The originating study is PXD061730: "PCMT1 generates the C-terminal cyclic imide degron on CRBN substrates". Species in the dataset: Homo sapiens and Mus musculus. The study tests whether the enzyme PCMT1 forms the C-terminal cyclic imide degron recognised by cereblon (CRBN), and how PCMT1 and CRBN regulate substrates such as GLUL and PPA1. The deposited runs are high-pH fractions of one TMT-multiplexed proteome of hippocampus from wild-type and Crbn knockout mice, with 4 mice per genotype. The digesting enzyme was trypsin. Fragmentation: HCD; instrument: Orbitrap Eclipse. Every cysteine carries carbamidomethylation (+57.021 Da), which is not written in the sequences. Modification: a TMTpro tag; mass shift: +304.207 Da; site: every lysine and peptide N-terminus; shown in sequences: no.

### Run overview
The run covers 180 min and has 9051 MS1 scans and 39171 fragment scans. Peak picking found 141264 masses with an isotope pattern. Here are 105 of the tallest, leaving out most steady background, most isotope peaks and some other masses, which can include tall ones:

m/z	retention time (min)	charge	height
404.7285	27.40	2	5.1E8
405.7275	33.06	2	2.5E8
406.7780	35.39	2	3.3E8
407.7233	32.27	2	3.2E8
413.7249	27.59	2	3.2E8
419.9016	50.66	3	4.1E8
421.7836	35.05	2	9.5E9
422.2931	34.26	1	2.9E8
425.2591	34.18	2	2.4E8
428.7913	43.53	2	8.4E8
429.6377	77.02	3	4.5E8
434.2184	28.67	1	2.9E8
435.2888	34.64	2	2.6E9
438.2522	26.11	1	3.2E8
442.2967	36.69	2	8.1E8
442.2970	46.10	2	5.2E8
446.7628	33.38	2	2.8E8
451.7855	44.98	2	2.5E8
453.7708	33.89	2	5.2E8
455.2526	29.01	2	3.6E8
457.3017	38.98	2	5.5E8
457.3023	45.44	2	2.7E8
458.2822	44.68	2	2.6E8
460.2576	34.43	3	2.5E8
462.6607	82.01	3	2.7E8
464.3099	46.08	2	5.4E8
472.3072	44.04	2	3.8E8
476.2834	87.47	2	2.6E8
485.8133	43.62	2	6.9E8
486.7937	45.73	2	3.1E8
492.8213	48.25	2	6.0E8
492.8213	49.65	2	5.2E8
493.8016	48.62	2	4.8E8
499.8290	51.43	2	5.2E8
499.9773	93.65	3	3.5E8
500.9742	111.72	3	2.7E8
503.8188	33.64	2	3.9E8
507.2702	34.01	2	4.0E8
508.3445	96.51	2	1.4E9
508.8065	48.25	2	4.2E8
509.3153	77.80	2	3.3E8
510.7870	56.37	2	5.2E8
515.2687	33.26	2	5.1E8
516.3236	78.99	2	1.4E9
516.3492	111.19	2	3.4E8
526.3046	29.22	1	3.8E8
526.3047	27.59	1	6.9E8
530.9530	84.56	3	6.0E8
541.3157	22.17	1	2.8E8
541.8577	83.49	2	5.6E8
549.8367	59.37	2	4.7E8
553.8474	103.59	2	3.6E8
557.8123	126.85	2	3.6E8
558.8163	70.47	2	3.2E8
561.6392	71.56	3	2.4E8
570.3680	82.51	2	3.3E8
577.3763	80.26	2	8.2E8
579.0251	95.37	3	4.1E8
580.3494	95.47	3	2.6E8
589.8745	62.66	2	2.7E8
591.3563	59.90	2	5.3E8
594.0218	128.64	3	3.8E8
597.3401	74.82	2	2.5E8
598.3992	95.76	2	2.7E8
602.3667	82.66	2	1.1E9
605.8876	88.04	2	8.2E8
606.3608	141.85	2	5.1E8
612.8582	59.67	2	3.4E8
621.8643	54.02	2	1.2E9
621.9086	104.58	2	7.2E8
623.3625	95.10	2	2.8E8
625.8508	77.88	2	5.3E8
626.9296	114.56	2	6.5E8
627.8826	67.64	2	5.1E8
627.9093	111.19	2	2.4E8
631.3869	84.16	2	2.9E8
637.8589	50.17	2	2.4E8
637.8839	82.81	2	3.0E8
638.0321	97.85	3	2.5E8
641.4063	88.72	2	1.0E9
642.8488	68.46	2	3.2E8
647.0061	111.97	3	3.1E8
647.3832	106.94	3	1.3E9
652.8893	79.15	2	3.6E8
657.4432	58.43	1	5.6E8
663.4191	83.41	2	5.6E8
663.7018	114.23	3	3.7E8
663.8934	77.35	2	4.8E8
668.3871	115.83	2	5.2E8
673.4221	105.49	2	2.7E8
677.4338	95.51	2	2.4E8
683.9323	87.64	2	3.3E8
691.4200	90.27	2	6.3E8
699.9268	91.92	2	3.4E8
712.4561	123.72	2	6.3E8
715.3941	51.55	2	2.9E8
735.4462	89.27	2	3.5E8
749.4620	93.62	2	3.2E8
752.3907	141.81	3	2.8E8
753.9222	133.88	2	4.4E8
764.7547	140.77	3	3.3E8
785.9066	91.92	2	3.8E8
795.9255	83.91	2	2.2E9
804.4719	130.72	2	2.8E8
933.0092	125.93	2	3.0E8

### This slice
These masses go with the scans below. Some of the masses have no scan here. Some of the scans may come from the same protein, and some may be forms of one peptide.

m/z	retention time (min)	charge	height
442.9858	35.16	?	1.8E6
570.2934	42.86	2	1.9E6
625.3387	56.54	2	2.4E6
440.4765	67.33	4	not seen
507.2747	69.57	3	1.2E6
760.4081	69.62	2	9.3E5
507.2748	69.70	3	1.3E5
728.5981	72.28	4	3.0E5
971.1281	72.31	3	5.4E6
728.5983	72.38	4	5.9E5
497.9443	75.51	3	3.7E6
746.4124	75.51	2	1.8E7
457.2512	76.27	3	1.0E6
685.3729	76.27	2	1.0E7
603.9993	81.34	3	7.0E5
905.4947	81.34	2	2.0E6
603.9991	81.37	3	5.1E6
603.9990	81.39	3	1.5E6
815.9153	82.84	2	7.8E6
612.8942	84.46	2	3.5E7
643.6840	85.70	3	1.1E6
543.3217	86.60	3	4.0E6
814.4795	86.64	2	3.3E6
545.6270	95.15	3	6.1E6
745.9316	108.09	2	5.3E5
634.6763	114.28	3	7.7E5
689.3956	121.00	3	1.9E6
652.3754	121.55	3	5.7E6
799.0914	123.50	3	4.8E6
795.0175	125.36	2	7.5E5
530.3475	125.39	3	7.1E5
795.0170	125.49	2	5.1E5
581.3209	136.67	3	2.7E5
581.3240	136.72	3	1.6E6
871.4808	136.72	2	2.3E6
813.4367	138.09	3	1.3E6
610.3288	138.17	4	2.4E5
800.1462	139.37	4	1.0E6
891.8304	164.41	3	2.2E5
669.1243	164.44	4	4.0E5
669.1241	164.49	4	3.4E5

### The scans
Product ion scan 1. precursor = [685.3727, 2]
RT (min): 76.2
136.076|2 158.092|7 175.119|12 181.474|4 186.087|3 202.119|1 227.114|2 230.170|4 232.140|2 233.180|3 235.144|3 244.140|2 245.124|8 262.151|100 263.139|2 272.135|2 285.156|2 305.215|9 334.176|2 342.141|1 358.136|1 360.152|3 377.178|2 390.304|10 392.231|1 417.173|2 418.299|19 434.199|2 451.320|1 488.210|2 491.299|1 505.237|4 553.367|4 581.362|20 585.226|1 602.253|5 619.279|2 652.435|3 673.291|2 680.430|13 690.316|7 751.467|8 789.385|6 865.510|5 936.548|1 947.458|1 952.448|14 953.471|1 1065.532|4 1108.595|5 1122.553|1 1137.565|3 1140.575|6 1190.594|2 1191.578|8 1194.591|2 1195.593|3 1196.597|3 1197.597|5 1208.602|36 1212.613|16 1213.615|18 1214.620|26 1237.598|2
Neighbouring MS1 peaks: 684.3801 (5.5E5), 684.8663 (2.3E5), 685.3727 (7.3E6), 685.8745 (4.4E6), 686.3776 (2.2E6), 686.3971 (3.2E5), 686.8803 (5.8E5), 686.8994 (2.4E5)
Rank 1: LYVANAGDSR (confidence 99%)
Protein: Protein phosphatase 1H (Ppm1h, Q3UYC0) (or a close relative)
Peak assignments:
  136.076 immonium Y
  158.092 y1-NH3
  175.119 y1
  186.087 int AN
  235.144 int YV-CO
  244.140 y2-H2O
  245.124 y2-NH3
  262.151 y2
  263.139 int YV
  285.156 int VAN
  305.215 whole tag
  334.176 int YVA
  358.136 int NAGD
  360.152 y3-NH3
  377.178 y3
  390.304 a1
  417.173 y4-NH3
  418.299 b1
  434.199 y4
  488.210 y5-NH3
  505.237 y5
  553.367 a2
  581.362 b2
  602.253 y6-NH3
  619.279 y6
  652.435 a3
  673.291 y7-NH3
  680.430 b3
  690.316 y7
  751.467 b4
  789.385 y8
  865.510 b5
  936.548 b6
  952.448 y9
  1108.595 b8

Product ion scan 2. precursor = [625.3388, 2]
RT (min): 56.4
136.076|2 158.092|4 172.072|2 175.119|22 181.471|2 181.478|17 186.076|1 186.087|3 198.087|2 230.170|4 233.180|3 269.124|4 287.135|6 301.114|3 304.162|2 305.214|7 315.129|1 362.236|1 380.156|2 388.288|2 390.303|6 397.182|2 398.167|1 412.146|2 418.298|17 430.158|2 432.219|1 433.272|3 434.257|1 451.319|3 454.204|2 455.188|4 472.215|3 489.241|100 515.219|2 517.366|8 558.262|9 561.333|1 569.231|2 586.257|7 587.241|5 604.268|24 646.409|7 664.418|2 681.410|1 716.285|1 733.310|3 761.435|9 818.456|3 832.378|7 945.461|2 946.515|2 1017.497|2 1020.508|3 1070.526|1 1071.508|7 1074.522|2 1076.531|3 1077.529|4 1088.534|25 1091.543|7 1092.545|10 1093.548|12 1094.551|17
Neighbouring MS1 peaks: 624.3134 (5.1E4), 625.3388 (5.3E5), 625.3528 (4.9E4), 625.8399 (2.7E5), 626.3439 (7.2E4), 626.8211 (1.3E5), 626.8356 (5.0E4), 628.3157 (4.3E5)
Rank 1: IVEN[+0.9840]GQER (confidence 99%)
Protein: DnaJ homolog subfamily B member 6 (Dnajb6, O54946) (or a close relative)
Peak assignments:
  158.092 y1-NH3
  175.119 y1
  186.087 int GQ
  287.135 y2-NH3
  301.114 int N[+0.9840]GQ
  304.162 y2
  305.214 whole tag
  315.129 int GQE
  390.303 a1
  418.298 b1
  430.158 int EN[+0.9840]GQ
  432.219 y3
  472.215 y4-NH3
  489.241 y4
  517.366 b2
  586.257 y5-H2O
  587.241 y5-NH3
  604.268 y5
  646.409 b3
  716.285 y6-NH3
  733.310 y6
  761.435 b4
  818.456 b5
  832.378 y7
  946.515 b6

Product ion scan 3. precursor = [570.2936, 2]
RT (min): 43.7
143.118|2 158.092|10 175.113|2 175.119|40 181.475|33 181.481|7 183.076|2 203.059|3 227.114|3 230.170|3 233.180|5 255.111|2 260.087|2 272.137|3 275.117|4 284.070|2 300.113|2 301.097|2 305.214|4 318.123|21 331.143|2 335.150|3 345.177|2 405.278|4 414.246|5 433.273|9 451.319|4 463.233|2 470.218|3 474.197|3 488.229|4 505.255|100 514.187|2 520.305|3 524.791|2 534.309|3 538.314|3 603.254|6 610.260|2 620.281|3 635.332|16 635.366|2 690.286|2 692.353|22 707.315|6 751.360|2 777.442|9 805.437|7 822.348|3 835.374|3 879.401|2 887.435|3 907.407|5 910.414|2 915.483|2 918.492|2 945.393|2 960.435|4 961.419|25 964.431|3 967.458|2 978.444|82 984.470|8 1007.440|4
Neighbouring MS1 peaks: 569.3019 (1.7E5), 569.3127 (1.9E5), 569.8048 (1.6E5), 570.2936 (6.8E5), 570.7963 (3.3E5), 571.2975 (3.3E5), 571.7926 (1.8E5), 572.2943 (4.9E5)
Rank 1: QSDGLCR (confidence 99%)
Protein: Tyrosine-protein kinase Lyn (Lyn, P25911)
Peak assignments:
  158.092 y1-NH3
  175.119 y1
  260.087 int SDG
  305.214 whole tag
  318.123 y2-NH3
  331.143 int GLC
  335.150 y2
  405.278 a1
  433.273 b1
  488.229 y4-NH3
  505.255 y4
  520.305 b2
  603.254 y5-NH3
  620.281 y5
  635.332 b3
  690.286 y6-NH3
  692.353 b4
  707.315 y6
  777.442 a5
  805.437 b5

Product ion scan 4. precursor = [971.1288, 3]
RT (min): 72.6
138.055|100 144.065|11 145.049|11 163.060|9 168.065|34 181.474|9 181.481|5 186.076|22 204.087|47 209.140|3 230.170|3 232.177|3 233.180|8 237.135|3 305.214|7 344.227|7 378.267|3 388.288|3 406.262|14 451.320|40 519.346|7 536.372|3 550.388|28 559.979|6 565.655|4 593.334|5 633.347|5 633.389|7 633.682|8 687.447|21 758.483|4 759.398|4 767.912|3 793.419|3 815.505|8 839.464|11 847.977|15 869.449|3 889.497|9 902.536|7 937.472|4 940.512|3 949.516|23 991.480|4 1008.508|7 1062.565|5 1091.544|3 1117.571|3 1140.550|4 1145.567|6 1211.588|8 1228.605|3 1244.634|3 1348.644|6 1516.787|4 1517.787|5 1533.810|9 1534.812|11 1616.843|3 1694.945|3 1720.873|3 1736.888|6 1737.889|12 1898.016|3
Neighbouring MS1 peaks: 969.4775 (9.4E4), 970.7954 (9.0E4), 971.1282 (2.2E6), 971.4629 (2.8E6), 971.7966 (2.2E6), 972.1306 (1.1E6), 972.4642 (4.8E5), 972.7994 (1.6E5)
Rank 1: TLN[+1216.4229]CSGAHVK (confidence 90%)
Protein: Disintegrin and metalloproteinase domain-containing protein 22 (Adam22, Q9R1V6)
Peak assignments:
  138.055 oxonium HexNAc fragment
  144.065 oxonium HexNAc fragment
  168.065 oxonium HexNAc-2H2O
  186.076 oxonium HexNAc-H2O
  204.087 oxonium HexNAc
  209.140 int HV-CO
  237.135 int HV
  305.214 whole tag
  344.227 y3++
  378.267 a1
  406.262 b1
  451.320 y1
  519.346 b2
  550.388 y2
  565.655 Y0+++
  633.347 Y1+++
  633.389 b3
  633.682 Y1+++ M+1
  687.447 y3
  758.483 y4
  793.419 b4
  815.505 y5
  847.977 Y0++
  902.536 y6
  937.472 b6
  949.516 Y1++
  991.480 b7-NH3
  1008.508 b7
  1062.565 y7
  1117.571 a8
  1145.567 b8
  1244.634 b9
  1694.945 Y0
  1898.016 Y1

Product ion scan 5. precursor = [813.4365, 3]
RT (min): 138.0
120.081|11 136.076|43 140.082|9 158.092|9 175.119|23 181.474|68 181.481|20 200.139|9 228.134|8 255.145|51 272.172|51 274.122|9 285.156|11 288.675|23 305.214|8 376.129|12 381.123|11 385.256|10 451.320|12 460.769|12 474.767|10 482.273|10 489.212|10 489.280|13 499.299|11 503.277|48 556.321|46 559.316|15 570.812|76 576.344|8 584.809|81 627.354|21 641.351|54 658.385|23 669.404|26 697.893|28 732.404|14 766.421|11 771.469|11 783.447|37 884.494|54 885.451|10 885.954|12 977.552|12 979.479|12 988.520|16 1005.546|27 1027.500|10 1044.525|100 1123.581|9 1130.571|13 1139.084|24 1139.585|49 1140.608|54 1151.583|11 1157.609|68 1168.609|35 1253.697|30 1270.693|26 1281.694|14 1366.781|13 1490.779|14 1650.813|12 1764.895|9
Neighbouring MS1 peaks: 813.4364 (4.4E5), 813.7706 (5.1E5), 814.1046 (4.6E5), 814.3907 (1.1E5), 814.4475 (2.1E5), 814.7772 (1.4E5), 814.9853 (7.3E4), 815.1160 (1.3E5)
Rank 1: RDVLCGYLLCTNIGNIPR (confidence 99%)
Protein: Disintegrin and metalloproteinase domain-containing protein 22 (Adam22, Q9R1V6)
Peak assignments:
  136.076 immonium Y
  158.092 y1-NH3
  175.119 y1
  200.139 int NI-CO
  228.134 int NI
  255.145 y2-NH3
  272.172 y2
  274.122 int LC
  285.156 int NIG
  288.675 b2++
  305.214 whole tag
  376.129 int CTN
  381.123 int CGY
  385.256 y3
  474.767 b5++
  482.273 y4-NH3
  489.212 int LCTN
  499.299 y4
  503.277 b6++
  556.321 y5
  559.316 b2-NH3
  576.344 b2
  584.809 b7++
  641.351 b8++
  658.385 b3-NH3
  669.404 y6
  697.893 b9++
  766.421 y7-NH3
  771.469 b4-NH3
  783.447 y7
  884.494 y8
  885.451 b12++
  885.954 b12++ M+1
  977.552 a6
  988.520 b6-NH3
  1005.546 b6
  1027.500 y9-NH3
  1044.525 y9
  1123.581 b17-H2O++
  1140.608 a7
  1151.583 b7-NH3
  1157.609 y10
  1168.609 b7
  1253.697 a8
  1270.693 y11
  1281.694 b8
  1490.779 y13
  1650.813 y14

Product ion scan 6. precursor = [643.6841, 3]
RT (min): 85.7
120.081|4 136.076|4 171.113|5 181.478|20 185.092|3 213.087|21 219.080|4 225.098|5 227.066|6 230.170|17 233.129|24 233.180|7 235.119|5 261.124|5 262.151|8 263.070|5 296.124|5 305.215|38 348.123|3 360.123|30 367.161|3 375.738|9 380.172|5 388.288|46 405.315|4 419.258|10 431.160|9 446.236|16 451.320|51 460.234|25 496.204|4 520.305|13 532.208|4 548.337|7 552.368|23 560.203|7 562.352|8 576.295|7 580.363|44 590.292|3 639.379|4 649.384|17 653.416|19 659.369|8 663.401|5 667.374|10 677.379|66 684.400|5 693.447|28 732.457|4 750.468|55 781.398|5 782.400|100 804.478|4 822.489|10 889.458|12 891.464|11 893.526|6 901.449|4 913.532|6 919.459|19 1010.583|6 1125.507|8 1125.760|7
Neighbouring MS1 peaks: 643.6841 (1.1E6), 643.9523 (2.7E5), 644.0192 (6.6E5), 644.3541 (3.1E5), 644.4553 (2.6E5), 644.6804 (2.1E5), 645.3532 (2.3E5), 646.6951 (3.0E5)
Rank 1: NTFDHPYPTTK (confidence 99%)
Protein: DDB1- and CUL4-associated factor 7 (Dcaf7, P61963)
Peak assignments:
  120.081 immonium F
  136.076 immonium Y
  305.215 whole tag
  375.738 y4++
  419.258 b1
  451.320 y1
  460.234 b5++
  520.305 b2
  552.368 y2
  590.292 b7++
  639.379 a3
  653.416 y3
  667.374 b3
  732.457 y4-H2O
  750.468 y4
  782.400 b4
  891.464 a5
  901.449 b5-H2O
  913.532 y5
  919.459 b5
  1010.583 y6

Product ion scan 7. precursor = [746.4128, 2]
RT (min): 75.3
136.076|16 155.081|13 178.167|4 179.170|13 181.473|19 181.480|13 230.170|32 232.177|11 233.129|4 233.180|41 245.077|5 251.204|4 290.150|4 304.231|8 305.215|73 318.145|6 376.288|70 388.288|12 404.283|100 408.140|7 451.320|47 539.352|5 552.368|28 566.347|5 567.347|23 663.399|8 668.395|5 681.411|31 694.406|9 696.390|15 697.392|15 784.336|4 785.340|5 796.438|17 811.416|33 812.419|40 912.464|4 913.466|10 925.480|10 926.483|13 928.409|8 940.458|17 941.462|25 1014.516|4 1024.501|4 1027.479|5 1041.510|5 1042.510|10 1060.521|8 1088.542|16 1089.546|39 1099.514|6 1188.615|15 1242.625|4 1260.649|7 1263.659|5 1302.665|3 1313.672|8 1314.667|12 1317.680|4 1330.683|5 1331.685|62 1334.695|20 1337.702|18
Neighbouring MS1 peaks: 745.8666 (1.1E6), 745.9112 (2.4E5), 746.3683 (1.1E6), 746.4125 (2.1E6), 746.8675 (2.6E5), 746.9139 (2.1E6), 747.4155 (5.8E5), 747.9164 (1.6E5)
Rank 1: VYEDETK (confidence 99%)
Protein: Paralemmin-1 (Palm, Q9Z0P4)
Peak assignments:
  136.076 immonium Y
  245.077 int ED
  305.215 whole tag
  376.288 a1
  404.283 b1
  408.140 int YED
  451.320 y1
  539.352 a2
  552.368 y2
  567.347 b2
  663.399 y3-H2O
  668.395 a3
  681.411 y3
  696.390 b3
  796.438 y4
  811.416 b4
  912.464 a5
  925.480 y5
  940.458 b5
  1041.510 b6
  1088.542 y6

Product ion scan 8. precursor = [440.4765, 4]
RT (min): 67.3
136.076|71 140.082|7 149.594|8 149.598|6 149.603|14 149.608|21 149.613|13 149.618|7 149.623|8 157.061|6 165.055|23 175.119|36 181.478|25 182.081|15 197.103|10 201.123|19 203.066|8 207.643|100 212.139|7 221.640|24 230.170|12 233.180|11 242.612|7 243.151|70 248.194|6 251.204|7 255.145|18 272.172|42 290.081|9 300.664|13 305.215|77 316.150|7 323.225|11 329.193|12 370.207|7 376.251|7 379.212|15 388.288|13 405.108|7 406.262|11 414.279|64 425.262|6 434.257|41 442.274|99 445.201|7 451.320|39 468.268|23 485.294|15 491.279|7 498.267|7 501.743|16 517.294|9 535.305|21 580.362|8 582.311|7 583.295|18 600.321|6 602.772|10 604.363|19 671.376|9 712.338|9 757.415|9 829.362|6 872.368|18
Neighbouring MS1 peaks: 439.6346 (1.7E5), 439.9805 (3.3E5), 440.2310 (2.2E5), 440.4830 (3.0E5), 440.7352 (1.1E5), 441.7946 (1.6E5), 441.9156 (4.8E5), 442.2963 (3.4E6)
Rank 1: HISDICEN[+0.9840]GRPR (confidence 99%)
Protein: Disintegrin and metalloproteinase domain-containing protein 22 (Adam22, Q9R1V6)
Peak assignments:
  175.119 y1
  201.123 int IS
  203.066 int SD
  221.640 b1++
  243.151 y4++
  255.145 y2-NH3
  272.172 y2
  290.081 int CE
  300.664 y5++
  305.215 whole tag
  316.150 int ISD
  370.207 b4-H2O++
  379.212 b4++
  405.108 int CEN[+0.9840]
  414.279 a1
  442.274 b1
  445.201 y7++
  468.268 y4-NH3
  485.294 y4
  501.743 y8++
  583.295 y5-NH3
  600.321 y5
  602.772 y10++
  712.338 y6-NH3
  757.415 b4
  872.368 y7-NH3

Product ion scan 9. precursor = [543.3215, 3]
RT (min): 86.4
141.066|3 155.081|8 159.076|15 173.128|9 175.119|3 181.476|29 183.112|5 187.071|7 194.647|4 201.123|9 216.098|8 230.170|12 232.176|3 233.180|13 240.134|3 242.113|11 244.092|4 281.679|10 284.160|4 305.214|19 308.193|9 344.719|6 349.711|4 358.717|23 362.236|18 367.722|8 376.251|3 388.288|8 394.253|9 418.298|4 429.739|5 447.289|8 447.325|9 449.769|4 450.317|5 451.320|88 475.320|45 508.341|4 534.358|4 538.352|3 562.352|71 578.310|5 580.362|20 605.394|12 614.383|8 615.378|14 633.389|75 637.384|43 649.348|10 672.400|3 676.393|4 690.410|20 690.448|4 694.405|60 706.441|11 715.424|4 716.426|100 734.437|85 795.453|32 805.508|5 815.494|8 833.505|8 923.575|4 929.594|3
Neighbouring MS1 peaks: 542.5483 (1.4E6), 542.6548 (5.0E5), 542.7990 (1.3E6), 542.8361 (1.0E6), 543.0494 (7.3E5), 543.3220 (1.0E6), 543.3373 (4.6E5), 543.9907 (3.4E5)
Rank 1: GLSATVTGGQ[+0.9840]K (confidence 99%)
Protein: Myelin proteolipid protein (Plp1, P60202)
Peak assignments:
  141.066 int SA-H2O
  159.076 int SA
  173.128 int LS-CO
  183.112 int LS-H2O
  187.071 int GQ[+0.9840]
  201.123 int LS
  216.098 int TGG
  244.092 int GGQ[+0.9840]
  305.214 whole tag
  362.236 b1
  447.325 a2
  451.320 y1
  475.320 b2
  534.358 a3
  562.352 b3
  580.362 y2
  605.394 a4
  615.378 b4-H2O
  633.389 b4
  637.384 y3
  676.393 y4-H2O
  694.405 y4
  706.441 a5
  716.426 b5-H2O
  734.437 b5
  795.453 y5
  805.508 a6
  815.494 b6-H2O
  833.505 b6

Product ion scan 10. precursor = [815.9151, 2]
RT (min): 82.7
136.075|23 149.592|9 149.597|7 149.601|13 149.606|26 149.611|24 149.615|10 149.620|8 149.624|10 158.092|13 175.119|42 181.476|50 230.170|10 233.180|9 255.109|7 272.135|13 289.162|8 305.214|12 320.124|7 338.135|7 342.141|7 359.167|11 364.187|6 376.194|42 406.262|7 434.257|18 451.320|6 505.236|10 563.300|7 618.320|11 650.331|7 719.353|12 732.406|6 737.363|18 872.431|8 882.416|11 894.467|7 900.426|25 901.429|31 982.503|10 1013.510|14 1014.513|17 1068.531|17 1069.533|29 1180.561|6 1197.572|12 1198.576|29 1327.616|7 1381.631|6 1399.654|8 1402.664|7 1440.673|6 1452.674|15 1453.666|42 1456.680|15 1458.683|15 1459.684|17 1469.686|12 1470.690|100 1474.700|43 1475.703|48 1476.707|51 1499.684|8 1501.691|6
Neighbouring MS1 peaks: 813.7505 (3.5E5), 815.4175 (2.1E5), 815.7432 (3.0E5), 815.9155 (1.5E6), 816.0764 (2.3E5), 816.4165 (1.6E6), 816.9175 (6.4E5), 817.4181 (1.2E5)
Rank 1: EESSYILESNR (confidence 50%); EESSYLLESNR (confidence 50%)
The I/L forms fit the peaks equally well.
Protein: Protein RUFY3 (Rufy3, Q9D394)
Peak assignments (best match):
  136.075 immonium Y
  158.092 y1-NH3
  175.119 y1
  272.135 y2-NH3
  289.162 y2
  305.214 whole tag
  320.124 int SSY-H2O
  338.135 int SSY
  359.167 y3-NH3
  364.187 int SYI
  376.194 y3
  406.262 a1
  434.257 b1
  505.236 y4
  563.300 b2
  618.320 y5
  650.331 b3
  719.353 b4-H2O
  737.363 b4
  872.431 a5
  882.416 b5-H2O
  894.467 y7
  900.426 b5
  1013.510 b6
  1014.513 b6 M+1
  1068.531 y9
  1197.572 y10

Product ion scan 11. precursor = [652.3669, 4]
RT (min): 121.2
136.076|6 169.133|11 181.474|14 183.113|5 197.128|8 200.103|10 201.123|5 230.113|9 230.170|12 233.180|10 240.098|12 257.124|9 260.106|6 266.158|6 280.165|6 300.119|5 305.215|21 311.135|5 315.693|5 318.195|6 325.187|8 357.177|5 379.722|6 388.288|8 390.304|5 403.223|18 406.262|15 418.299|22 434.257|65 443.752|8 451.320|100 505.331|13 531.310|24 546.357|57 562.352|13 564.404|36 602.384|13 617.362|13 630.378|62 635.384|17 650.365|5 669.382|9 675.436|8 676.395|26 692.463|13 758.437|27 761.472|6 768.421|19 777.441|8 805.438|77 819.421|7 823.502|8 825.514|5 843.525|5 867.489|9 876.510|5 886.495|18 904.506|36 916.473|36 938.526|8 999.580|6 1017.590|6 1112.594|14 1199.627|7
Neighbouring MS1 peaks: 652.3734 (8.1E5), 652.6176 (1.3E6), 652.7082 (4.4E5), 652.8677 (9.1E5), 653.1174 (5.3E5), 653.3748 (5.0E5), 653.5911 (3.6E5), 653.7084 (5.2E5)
Rank 1: EPVQQLTQAQVEQMQLK (confidence 99%)
Protein: Spermidine synthase (Srm, Q64674)
Peak assignments:
  305.215 whole tag
  325.187 int PVQ
  357.177 int QVE
  406.262 a1
  434.257 b1
  451.320 y1
  531.310 b2
  564.404 y2
  602.384 a3
  630.378 b3
  675.436 y3-NH3
  692.463 y3
  758.437 b4
  823.502 y4
  886.495 b5
  999.580 b6
Looks chimeric with: LQPLSPVPSDIEISR (3+, m/z 652.38): b2 546.357, y5 617.362, y7 819.421, b5 843.525, y8 916.473, y10 1112.594, y11 1199.627

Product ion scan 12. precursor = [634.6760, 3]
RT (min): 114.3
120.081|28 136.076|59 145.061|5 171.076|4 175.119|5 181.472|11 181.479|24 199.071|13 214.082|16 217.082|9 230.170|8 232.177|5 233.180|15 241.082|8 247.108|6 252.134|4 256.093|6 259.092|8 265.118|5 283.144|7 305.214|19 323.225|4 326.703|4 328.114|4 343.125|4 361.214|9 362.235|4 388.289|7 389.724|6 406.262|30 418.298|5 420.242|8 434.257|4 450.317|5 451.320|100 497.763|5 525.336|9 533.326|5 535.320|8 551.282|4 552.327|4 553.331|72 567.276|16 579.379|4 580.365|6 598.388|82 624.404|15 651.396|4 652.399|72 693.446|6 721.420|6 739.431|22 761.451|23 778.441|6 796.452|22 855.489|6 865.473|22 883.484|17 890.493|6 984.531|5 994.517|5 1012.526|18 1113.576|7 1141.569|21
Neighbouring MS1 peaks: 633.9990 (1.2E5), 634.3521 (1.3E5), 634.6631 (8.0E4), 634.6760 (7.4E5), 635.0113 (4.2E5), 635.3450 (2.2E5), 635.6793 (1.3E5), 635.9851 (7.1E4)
Rank 1: TFVSGSEEYFK (confidence 99%)
Protein: Sodium- and chloride-dependent glycine transporter 2 (Slc6a5, Q761V0)
Peak assignments:
  120.081 immonium F
  136.076 immonium Y
  145.061 int SG
  199.071 int SE-H2O
  217.082 int SE
  241.082 int EE-H2O
  259.092 int EE
  305.214 whole tag
  406.262 b1
  451.320 y1
  525.336 a2
  535.320 b2-H2O
  553.331 b2
  598.388 y2
  624.404 a3
  652.399 b3
  721.420 b4-H2O
  739.431 b4
  761.451 y3
  778.441 b5-H2O
  796.452 b5
  855.489 a6
  865.473 b6-H2O
  883.484 b6
  890.493 y4
  984.531 a7
  994.517 b7-H2O
  1012.526 b7
  1113.576 a8
  1141.569 b8

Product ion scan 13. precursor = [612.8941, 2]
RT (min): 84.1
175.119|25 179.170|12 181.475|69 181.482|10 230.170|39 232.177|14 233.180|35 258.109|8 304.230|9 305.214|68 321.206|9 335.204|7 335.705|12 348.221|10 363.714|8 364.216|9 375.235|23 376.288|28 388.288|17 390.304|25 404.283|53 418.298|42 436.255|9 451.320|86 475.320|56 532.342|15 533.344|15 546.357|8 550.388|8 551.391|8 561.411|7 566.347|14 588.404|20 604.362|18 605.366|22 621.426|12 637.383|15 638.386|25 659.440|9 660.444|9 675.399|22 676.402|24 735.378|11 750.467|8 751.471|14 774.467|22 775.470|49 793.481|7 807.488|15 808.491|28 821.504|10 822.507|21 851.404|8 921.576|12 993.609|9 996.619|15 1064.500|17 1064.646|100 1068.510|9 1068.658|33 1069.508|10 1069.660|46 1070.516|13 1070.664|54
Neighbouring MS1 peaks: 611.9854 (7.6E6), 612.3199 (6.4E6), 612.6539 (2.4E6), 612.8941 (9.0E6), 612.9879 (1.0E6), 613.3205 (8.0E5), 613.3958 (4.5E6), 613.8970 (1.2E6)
Rank 1: unassigned

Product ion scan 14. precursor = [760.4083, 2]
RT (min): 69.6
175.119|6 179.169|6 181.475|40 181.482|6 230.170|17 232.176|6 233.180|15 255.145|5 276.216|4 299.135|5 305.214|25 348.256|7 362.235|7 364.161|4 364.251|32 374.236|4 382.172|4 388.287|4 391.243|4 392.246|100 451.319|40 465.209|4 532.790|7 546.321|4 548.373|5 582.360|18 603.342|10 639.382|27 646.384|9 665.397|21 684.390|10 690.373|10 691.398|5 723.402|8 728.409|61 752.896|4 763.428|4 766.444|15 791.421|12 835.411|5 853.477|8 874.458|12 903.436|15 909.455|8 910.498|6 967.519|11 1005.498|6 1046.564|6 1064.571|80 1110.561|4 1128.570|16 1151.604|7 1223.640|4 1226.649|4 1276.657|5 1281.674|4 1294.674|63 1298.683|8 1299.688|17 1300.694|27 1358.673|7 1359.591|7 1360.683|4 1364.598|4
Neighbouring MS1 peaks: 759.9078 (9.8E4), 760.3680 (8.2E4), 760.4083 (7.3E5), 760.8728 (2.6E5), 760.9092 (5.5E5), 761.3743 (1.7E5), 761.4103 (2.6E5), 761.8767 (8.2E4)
Rank 1: SPGGSTM[+15.9949]MK (confidence 98%)
Protein: Paralemmin-1 (Palm, Q9Z0P4)
Peak assignments:
  299.135 int PGGS
  305.214 whole tag
  364.251 a1
  392.246 b1
  451.319 y1
  546.321 b3
  582.360 y2
  603.342 b4
  665.397 y3-CH4SO
  690.373 b5
  728.409 p-CH4SO++
  763.428 a6
  766.444 y4-CH4SO
  791.421 b6
  853.477 y5-CH4SO
  874.458 b7-CH4SO
  910.498 y6-CH4SO
  967.519 y7-CH4SO
  1005.498 b8-CH4SO
  1064.571 y8-CH4SO
  1110.561 y8-H2O
  1128.570 y8

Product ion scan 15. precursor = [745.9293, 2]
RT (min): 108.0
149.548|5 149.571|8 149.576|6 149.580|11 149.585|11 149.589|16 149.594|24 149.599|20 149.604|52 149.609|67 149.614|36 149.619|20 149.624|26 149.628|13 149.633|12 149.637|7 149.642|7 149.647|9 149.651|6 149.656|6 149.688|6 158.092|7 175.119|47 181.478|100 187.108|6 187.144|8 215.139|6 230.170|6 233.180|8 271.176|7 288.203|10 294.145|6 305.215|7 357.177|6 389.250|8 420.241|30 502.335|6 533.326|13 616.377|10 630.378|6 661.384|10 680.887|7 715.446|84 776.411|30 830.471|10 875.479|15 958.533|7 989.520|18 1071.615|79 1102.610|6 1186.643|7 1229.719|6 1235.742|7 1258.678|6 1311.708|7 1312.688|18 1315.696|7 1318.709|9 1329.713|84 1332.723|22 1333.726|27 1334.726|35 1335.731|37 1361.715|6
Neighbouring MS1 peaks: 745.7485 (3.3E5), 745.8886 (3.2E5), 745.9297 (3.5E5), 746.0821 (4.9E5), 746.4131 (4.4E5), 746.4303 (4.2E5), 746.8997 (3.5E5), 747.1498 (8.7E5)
Rank 1: DLQN[+0.9840]VNITLR (confidence 99%)
Protein: Prohibitin 1 (Phb1, P67778)
Peak assignments:
  158.092 y1-NH3
  175.119 y1
  271.176 y2-NH3
  288.203 y2
  305.215 whole tag
  357.177 int LQN[+0.9840]
  389.250 y3
  420.241 b1
  502.335 y4
  533.326 b2
  616.377 y5
  661.384 b3
  715.446 y6
  776.411 b4
  830.471 y7
  875.479 b5
  958.533 y8
  989.520 b6
  1071.615 y9
  1102.610 b7

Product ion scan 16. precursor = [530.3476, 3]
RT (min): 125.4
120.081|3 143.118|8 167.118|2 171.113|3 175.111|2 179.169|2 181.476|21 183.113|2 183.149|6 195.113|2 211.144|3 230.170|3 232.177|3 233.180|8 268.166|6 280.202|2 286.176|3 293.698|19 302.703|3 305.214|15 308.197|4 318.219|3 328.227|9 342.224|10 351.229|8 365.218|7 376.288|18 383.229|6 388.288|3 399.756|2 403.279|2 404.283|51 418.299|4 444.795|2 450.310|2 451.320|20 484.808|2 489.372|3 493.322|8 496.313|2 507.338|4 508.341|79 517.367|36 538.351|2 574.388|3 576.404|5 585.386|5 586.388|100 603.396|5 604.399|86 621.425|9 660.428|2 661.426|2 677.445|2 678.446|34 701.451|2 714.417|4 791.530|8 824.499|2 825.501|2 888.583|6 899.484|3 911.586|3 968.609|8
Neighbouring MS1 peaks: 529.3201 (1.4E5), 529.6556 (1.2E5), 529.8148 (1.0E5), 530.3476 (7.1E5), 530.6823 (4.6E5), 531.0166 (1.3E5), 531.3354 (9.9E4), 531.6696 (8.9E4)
Rank 1: VISPPLGLGK (confidence 99%)
Protein: Voltage-dependent P/Q-type calcium channel subunit alpha-1A (Cacna1a, P97445)
Peak assignments:
  143.118 int LG-CO
  167.118 int PP-CO
  171.113 int LG
  183.149 int PL-CO
  195.113 int PP
  211.144 int PL
  268.166 int PLG
  302.703 y3-NH3++
  305.214 whole tag
  308.197 int PPL
  365.218 int PPLG
  376.288 a1
  404.283 b1
  444.795 y6++
  451.320 y1
  484.808 y7-NH3++
  489.372 a2
  493.322 y7++
  508.341 y2
  517.367 b2
  576.404 a3
  586.388 b3-H2O
  604.399 b3
  621.425 y3
  661.426 y4-NH3
  678.446 y4
  701.451 b4
  791.530 y5
  888.583 y6
  911.586 b6
  968.609 b7

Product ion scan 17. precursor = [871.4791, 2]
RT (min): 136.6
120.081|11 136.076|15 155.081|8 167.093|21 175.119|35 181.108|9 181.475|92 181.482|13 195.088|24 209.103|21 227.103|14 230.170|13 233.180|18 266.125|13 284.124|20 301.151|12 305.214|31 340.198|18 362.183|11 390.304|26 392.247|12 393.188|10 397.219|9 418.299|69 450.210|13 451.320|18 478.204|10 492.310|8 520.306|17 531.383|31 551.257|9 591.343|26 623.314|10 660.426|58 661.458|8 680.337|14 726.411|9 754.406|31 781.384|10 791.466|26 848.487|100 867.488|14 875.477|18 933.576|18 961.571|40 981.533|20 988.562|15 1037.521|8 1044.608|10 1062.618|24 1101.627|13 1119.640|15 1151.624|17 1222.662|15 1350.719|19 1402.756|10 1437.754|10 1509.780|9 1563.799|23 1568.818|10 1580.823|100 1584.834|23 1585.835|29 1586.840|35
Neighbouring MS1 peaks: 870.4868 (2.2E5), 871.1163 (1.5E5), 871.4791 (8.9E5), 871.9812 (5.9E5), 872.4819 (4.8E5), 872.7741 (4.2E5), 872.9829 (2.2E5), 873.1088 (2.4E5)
Rank 1: SGAAYIGGICSLLR (confidence 99%)
Protein: Disintegrin and metalloproteinase domain-containing protein 22 (Adam22, Q9R1V6)
Peak assignments:
  136.076 immonium Y
  175.119 y1
  305.214 whole tag
  392.247 b1
  492.310 a3
  520.306 b3
  591.343 b4
  726.411 a5
  754.406 b5
  867.488 b6
  875.477 y8
  981.533 b8
  988.562 y9
  1151.624 y10
  1222.662 y11
  1350.719 y13

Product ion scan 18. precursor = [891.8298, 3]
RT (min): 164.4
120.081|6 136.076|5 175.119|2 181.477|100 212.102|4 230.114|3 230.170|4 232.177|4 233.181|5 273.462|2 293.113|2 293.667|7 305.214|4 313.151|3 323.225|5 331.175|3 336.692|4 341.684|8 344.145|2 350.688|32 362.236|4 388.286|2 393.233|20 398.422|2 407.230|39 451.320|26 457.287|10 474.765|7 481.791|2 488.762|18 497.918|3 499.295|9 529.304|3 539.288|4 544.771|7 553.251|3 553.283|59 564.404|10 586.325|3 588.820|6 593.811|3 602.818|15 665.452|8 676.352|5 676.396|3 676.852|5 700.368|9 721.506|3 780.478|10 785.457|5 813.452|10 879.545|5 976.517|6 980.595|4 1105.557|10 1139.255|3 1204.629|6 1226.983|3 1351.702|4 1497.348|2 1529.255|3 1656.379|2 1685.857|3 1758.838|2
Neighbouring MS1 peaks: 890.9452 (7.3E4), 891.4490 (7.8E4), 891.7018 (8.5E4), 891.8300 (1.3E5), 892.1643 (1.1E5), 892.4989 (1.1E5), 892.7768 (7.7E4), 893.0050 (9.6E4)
Rank 1: GHSNIYEVFLTQTVDTLK (confidence 99%)
Protein: Ubiquitin-like protein ISG15 (Isg15, Q64339)
Peak assignments:
  120.081 immonium F
  136.076 immonium Y
  212.102 int TQ-H2O
  230.114 int TQ
  293.113 int YE
  293.667 b3++
  305.214 whole tag
  341.684 b4-H2O++
  350.688 b4++
  362.236 b1
  407.230 b5++
  451.320 y1
  481.791 y6-H2O++
  488.762 b6++
  499.295 b2
  544.771 b7-NH3++
  553.283 b7++
  564.404 y2
  586.325 b3
  593.811 b8-H2O++
  602.818 b8++
  665.452 y3
  676.352 b9++
  676.852 b9++ M+1
  700.368 b4
  780.478 y4
  785.457 a5
  813.452 b5
  879.545 y5
  976.517 b6
  980.595 y6
  1105.557 b7
  1204.629 b8
  1351.702 b9

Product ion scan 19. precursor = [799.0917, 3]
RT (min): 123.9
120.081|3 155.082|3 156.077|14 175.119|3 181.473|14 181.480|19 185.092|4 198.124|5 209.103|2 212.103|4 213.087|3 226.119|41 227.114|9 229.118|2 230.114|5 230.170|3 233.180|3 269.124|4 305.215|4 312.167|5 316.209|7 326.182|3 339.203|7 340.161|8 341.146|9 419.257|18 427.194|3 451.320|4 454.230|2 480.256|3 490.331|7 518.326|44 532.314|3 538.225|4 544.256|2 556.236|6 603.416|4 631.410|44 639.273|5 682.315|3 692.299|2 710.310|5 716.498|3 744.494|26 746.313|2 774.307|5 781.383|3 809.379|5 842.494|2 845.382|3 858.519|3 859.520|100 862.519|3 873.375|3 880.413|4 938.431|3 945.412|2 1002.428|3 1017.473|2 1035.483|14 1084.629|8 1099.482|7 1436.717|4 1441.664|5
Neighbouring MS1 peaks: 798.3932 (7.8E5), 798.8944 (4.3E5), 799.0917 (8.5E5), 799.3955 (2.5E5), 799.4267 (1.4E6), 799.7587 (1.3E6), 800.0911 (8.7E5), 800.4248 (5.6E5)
Rank 1: NVLLDPQLVPGGGASEM[+15.9949]AVAH (confidence 99%)
Protein: T-complex protein 1 subunit gamma (Cct3, P80318)
Peak assignments:
  155.082 int PG
  156.077 y1
  185.092 int DP-CO
  198.124 int PQ-CO
  209.103 y2-H2O
  212.103 int PGG
  213.087 int DP
  226.119 int PQ
  227.114 y2
  229.118 int LD
  269.124 int PGGG
  305.215 whole tag
  326.182 y3
  339.203 int PQL
  340.161 int PGGGA
  341.146 int DPQ
  419.257 b1
  427.194 int PGGGAS
  454.230 int LDPQ
  480.256 y5-CH4SO
  490.331 a2
  518.326 b2
  544.256 y5
  603.416 a3
  631.410 b3
  716.498 a4
  744.494 b4
  842.494 b5-NH3
  859.520 b5
  938.431 y11-CH4SO
  945.412 y10
  1002.428 y11
  1035.483 y12-CH4SO
  1084.629 b7
  1099.482 y12

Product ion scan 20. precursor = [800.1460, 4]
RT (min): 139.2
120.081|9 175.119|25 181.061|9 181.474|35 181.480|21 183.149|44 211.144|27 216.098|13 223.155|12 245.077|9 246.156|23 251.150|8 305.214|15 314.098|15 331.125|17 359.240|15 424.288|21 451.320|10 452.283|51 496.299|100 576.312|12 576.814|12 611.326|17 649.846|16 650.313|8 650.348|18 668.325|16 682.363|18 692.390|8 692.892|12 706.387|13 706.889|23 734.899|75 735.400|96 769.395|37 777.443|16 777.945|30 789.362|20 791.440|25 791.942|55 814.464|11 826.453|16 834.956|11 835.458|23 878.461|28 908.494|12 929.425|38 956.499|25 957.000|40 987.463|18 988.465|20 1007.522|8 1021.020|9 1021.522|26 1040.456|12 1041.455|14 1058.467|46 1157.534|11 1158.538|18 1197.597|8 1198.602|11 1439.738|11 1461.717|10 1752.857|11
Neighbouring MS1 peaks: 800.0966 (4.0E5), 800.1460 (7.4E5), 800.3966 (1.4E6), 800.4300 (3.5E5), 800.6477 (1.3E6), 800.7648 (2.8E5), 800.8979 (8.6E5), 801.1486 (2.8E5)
Rank 1: FPYGRPEFLGLSQDEVECSADHIAR (confidence 99%)
Protein: Protein phosphatase 1H (Ppm1h, Q3UYC0)
Peak assignments:
  120.081 immonium F
  175.119 y1
  216.098 int SQ
  223.155 int HI-CO
  245.077 int DE
  246.156 y2
  251.150 int HI
  305.214 whole tag
  331.125 int SQD
  359.240 y3
  424.288 a1
  452.283 b1
  496.299 y4
  576.312 b7++
  576.814 b7++ M+1
  611.326 y5
  649.846 b8++
  650.348 b8++ M+1
  682.363 y6
  706.387 b9++
  734.899 b10++
  735.400 b10++ M+1
  769.395 y7
  791.440 b11++
  834.956 b12++
  908.494 b5-NH3
  929.425 y8
  956.499 b14++
  957.000 b14++ M+1
  1021.020 b15++
  1040.456 y9-H2O
  1041.455 y9-H2O M+1
  1058.467 y9
  1157.534 y10

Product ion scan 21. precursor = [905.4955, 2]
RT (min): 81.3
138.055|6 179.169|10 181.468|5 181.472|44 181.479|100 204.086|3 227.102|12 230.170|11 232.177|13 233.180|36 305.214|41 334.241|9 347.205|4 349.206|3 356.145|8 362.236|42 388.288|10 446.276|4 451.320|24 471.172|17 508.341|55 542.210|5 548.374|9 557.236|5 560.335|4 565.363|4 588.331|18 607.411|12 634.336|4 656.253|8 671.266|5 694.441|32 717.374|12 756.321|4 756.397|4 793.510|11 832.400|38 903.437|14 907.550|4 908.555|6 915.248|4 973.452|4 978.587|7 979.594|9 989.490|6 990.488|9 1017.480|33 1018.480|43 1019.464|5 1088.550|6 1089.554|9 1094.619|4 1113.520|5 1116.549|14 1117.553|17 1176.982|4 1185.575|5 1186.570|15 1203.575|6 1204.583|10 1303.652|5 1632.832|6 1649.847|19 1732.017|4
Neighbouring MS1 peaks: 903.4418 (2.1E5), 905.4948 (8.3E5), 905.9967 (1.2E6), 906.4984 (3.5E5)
Rank 1: GPEEDANVSVGK (confidence 99%)
Protein: Sodium- and chloride-dependent glycine transporter 2 (Slc6a5, Q761V0)
Peak assignments:
  305.214 whole tag
  334.241 a1
  356.145 int PEE
  362.236 b1
  451.320 y1
  471.172 int PEED
  508.341 y2
  542.210 int PEEDA
  560.335 a3
  588.331 b3
  607.411 y3
  656.253 int PEEDAN
  694.441 y4
  717.374 b4
  793.510 y5
  832.400 b5
  903.437 b6
  907.550 y6
  978.587 y7
  989.490 a7
  1017.480 b7
  1088.550 a8
  1116.549 b8
  1117.553 b8 M+1
  1185.575 b9-H2O
  1203.575 b9

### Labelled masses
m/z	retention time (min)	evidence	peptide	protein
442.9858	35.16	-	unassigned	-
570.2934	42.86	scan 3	QSDGLCR	Lyn
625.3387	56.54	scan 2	IVEN[+0.9840]GQER	Dnajb6 (or a close relative)
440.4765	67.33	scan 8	HISDICEN[+0.9840]GRPR	Adam22
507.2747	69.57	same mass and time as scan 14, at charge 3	SPGGSTM[+15.9949]MK	Palm
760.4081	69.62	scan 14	SPGGSTM[+15.9949]MK	Palm
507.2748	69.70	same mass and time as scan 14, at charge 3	SPGGSTM[+15.9949]MK	Palm
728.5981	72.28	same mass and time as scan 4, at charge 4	TLN[+1216.4229]CSGAHVK	Adam22
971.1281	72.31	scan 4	TLN[+1216.4229]CSGAHVK	Adam22
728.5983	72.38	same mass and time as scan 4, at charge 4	TLN[+1216.4229]CSGAHVK	Adam22
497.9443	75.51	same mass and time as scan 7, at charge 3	VYEDETK	Palm
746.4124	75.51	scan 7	VYEDETK	Palm
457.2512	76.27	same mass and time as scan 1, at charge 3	LYVANAGDSR	Ppm1h (or a close relative)
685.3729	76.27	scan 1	LYVANAGDSR	Ppm1h (or a close relative)
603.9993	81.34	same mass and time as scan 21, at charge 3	GPEEDANVSVGK	Slc6a5
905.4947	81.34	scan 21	GPEEDANVSVGK	Slc6a5
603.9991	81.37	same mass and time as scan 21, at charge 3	GPEEDANVSVGK	Slc6a5
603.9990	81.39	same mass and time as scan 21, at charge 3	GPEEDANVSVGK	Slc6a5
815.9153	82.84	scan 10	EESSYILESNR (I or L uncertain)	Rufy3
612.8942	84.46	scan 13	unassigned	-
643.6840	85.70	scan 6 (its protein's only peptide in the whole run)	NTFDHPYPTTK	Dcaf7 (rests on one peptide)
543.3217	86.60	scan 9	GLSATVTGGQ[+0.9840]K	Plp1
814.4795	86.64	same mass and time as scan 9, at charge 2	GLSATVTGGQ[+0.9840]K	Plp1
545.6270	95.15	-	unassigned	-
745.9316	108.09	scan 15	DLQN[+0.9840]VNITLR	Phb1
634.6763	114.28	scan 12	TFVSGSEEYFK	Slc6a5
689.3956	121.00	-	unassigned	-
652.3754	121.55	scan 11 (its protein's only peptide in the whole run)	EPVQQLTQAQVEQMQLK	Srm (rests on one peptide)
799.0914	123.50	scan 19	NVLLDPQLVPGGGASEM[+15.9949]AVAH	Cct3
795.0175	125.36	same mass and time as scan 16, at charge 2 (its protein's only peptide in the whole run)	VISPPLGLGK	Cacna1a (rests on one peptide)
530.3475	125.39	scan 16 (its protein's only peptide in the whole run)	VISPPLGLGK	Cacna1a (rests on one peptide)
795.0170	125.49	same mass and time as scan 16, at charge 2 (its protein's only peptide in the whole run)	VISPPLGLGK	Cacna1a (rests on one peptide)
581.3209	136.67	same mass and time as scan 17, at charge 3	SGAAYIGGICSLLR	Adam22
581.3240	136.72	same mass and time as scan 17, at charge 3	SGAAYIGGICSLLR	Adam22
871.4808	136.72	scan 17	SGAAYIGGICSLLR	Adam22
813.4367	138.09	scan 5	RDVLCGYLLCTNIGNIPR	Adam22
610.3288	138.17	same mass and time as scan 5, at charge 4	RDVLCGYLLCTNIGNIPR	Adam22
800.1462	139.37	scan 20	FPYGRPEFLGLSQDEVECSADHIAR	Ppm1h
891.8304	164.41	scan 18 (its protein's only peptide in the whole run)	GHSNIYEVFLTQTVDTLK	Isg15 (rests on one peptide)
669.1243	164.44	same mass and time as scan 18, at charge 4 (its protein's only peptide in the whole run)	GHSNIYEVFLTQTVDTLK	Isg15 (rests on one peptide)
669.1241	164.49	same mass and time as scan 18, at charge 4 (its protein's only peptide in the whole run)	GHSNIYEVFLTQTVDTLK	Isg15 (rests on one peptide)

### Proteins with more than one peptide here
- Scans 1 and 20: 2 peptides of Protein phosphatase 1H (Ppm1h, Q3UYC0). These scans cover residues 39-63 and 280-289 of its 513 residues. 1 of the peptides could also come from a close relative.
- Scans 4, 5, 8 and 17: 4 peptides of Disintegrin and metalloproteinase domain-containing protein 22 (Adam22, Q9R1V6). These scans cover residues 338-351, 594-611, 630-639 and 818-829 of its 904 residues.
- Scans 7 and 14: 2 peptides of Paralemmin-1 (Palm, Q9Z0P4). These scans cover residues 157-165 and 204-210 of its 383 residues.
- Scans 12 and 21: 2 peptides of Sodium- and chloride-dependent glycine transporter 2 (Slc6a5, Q761V0). These scans cover residues 129-140 and 368-378 of its 799 residues.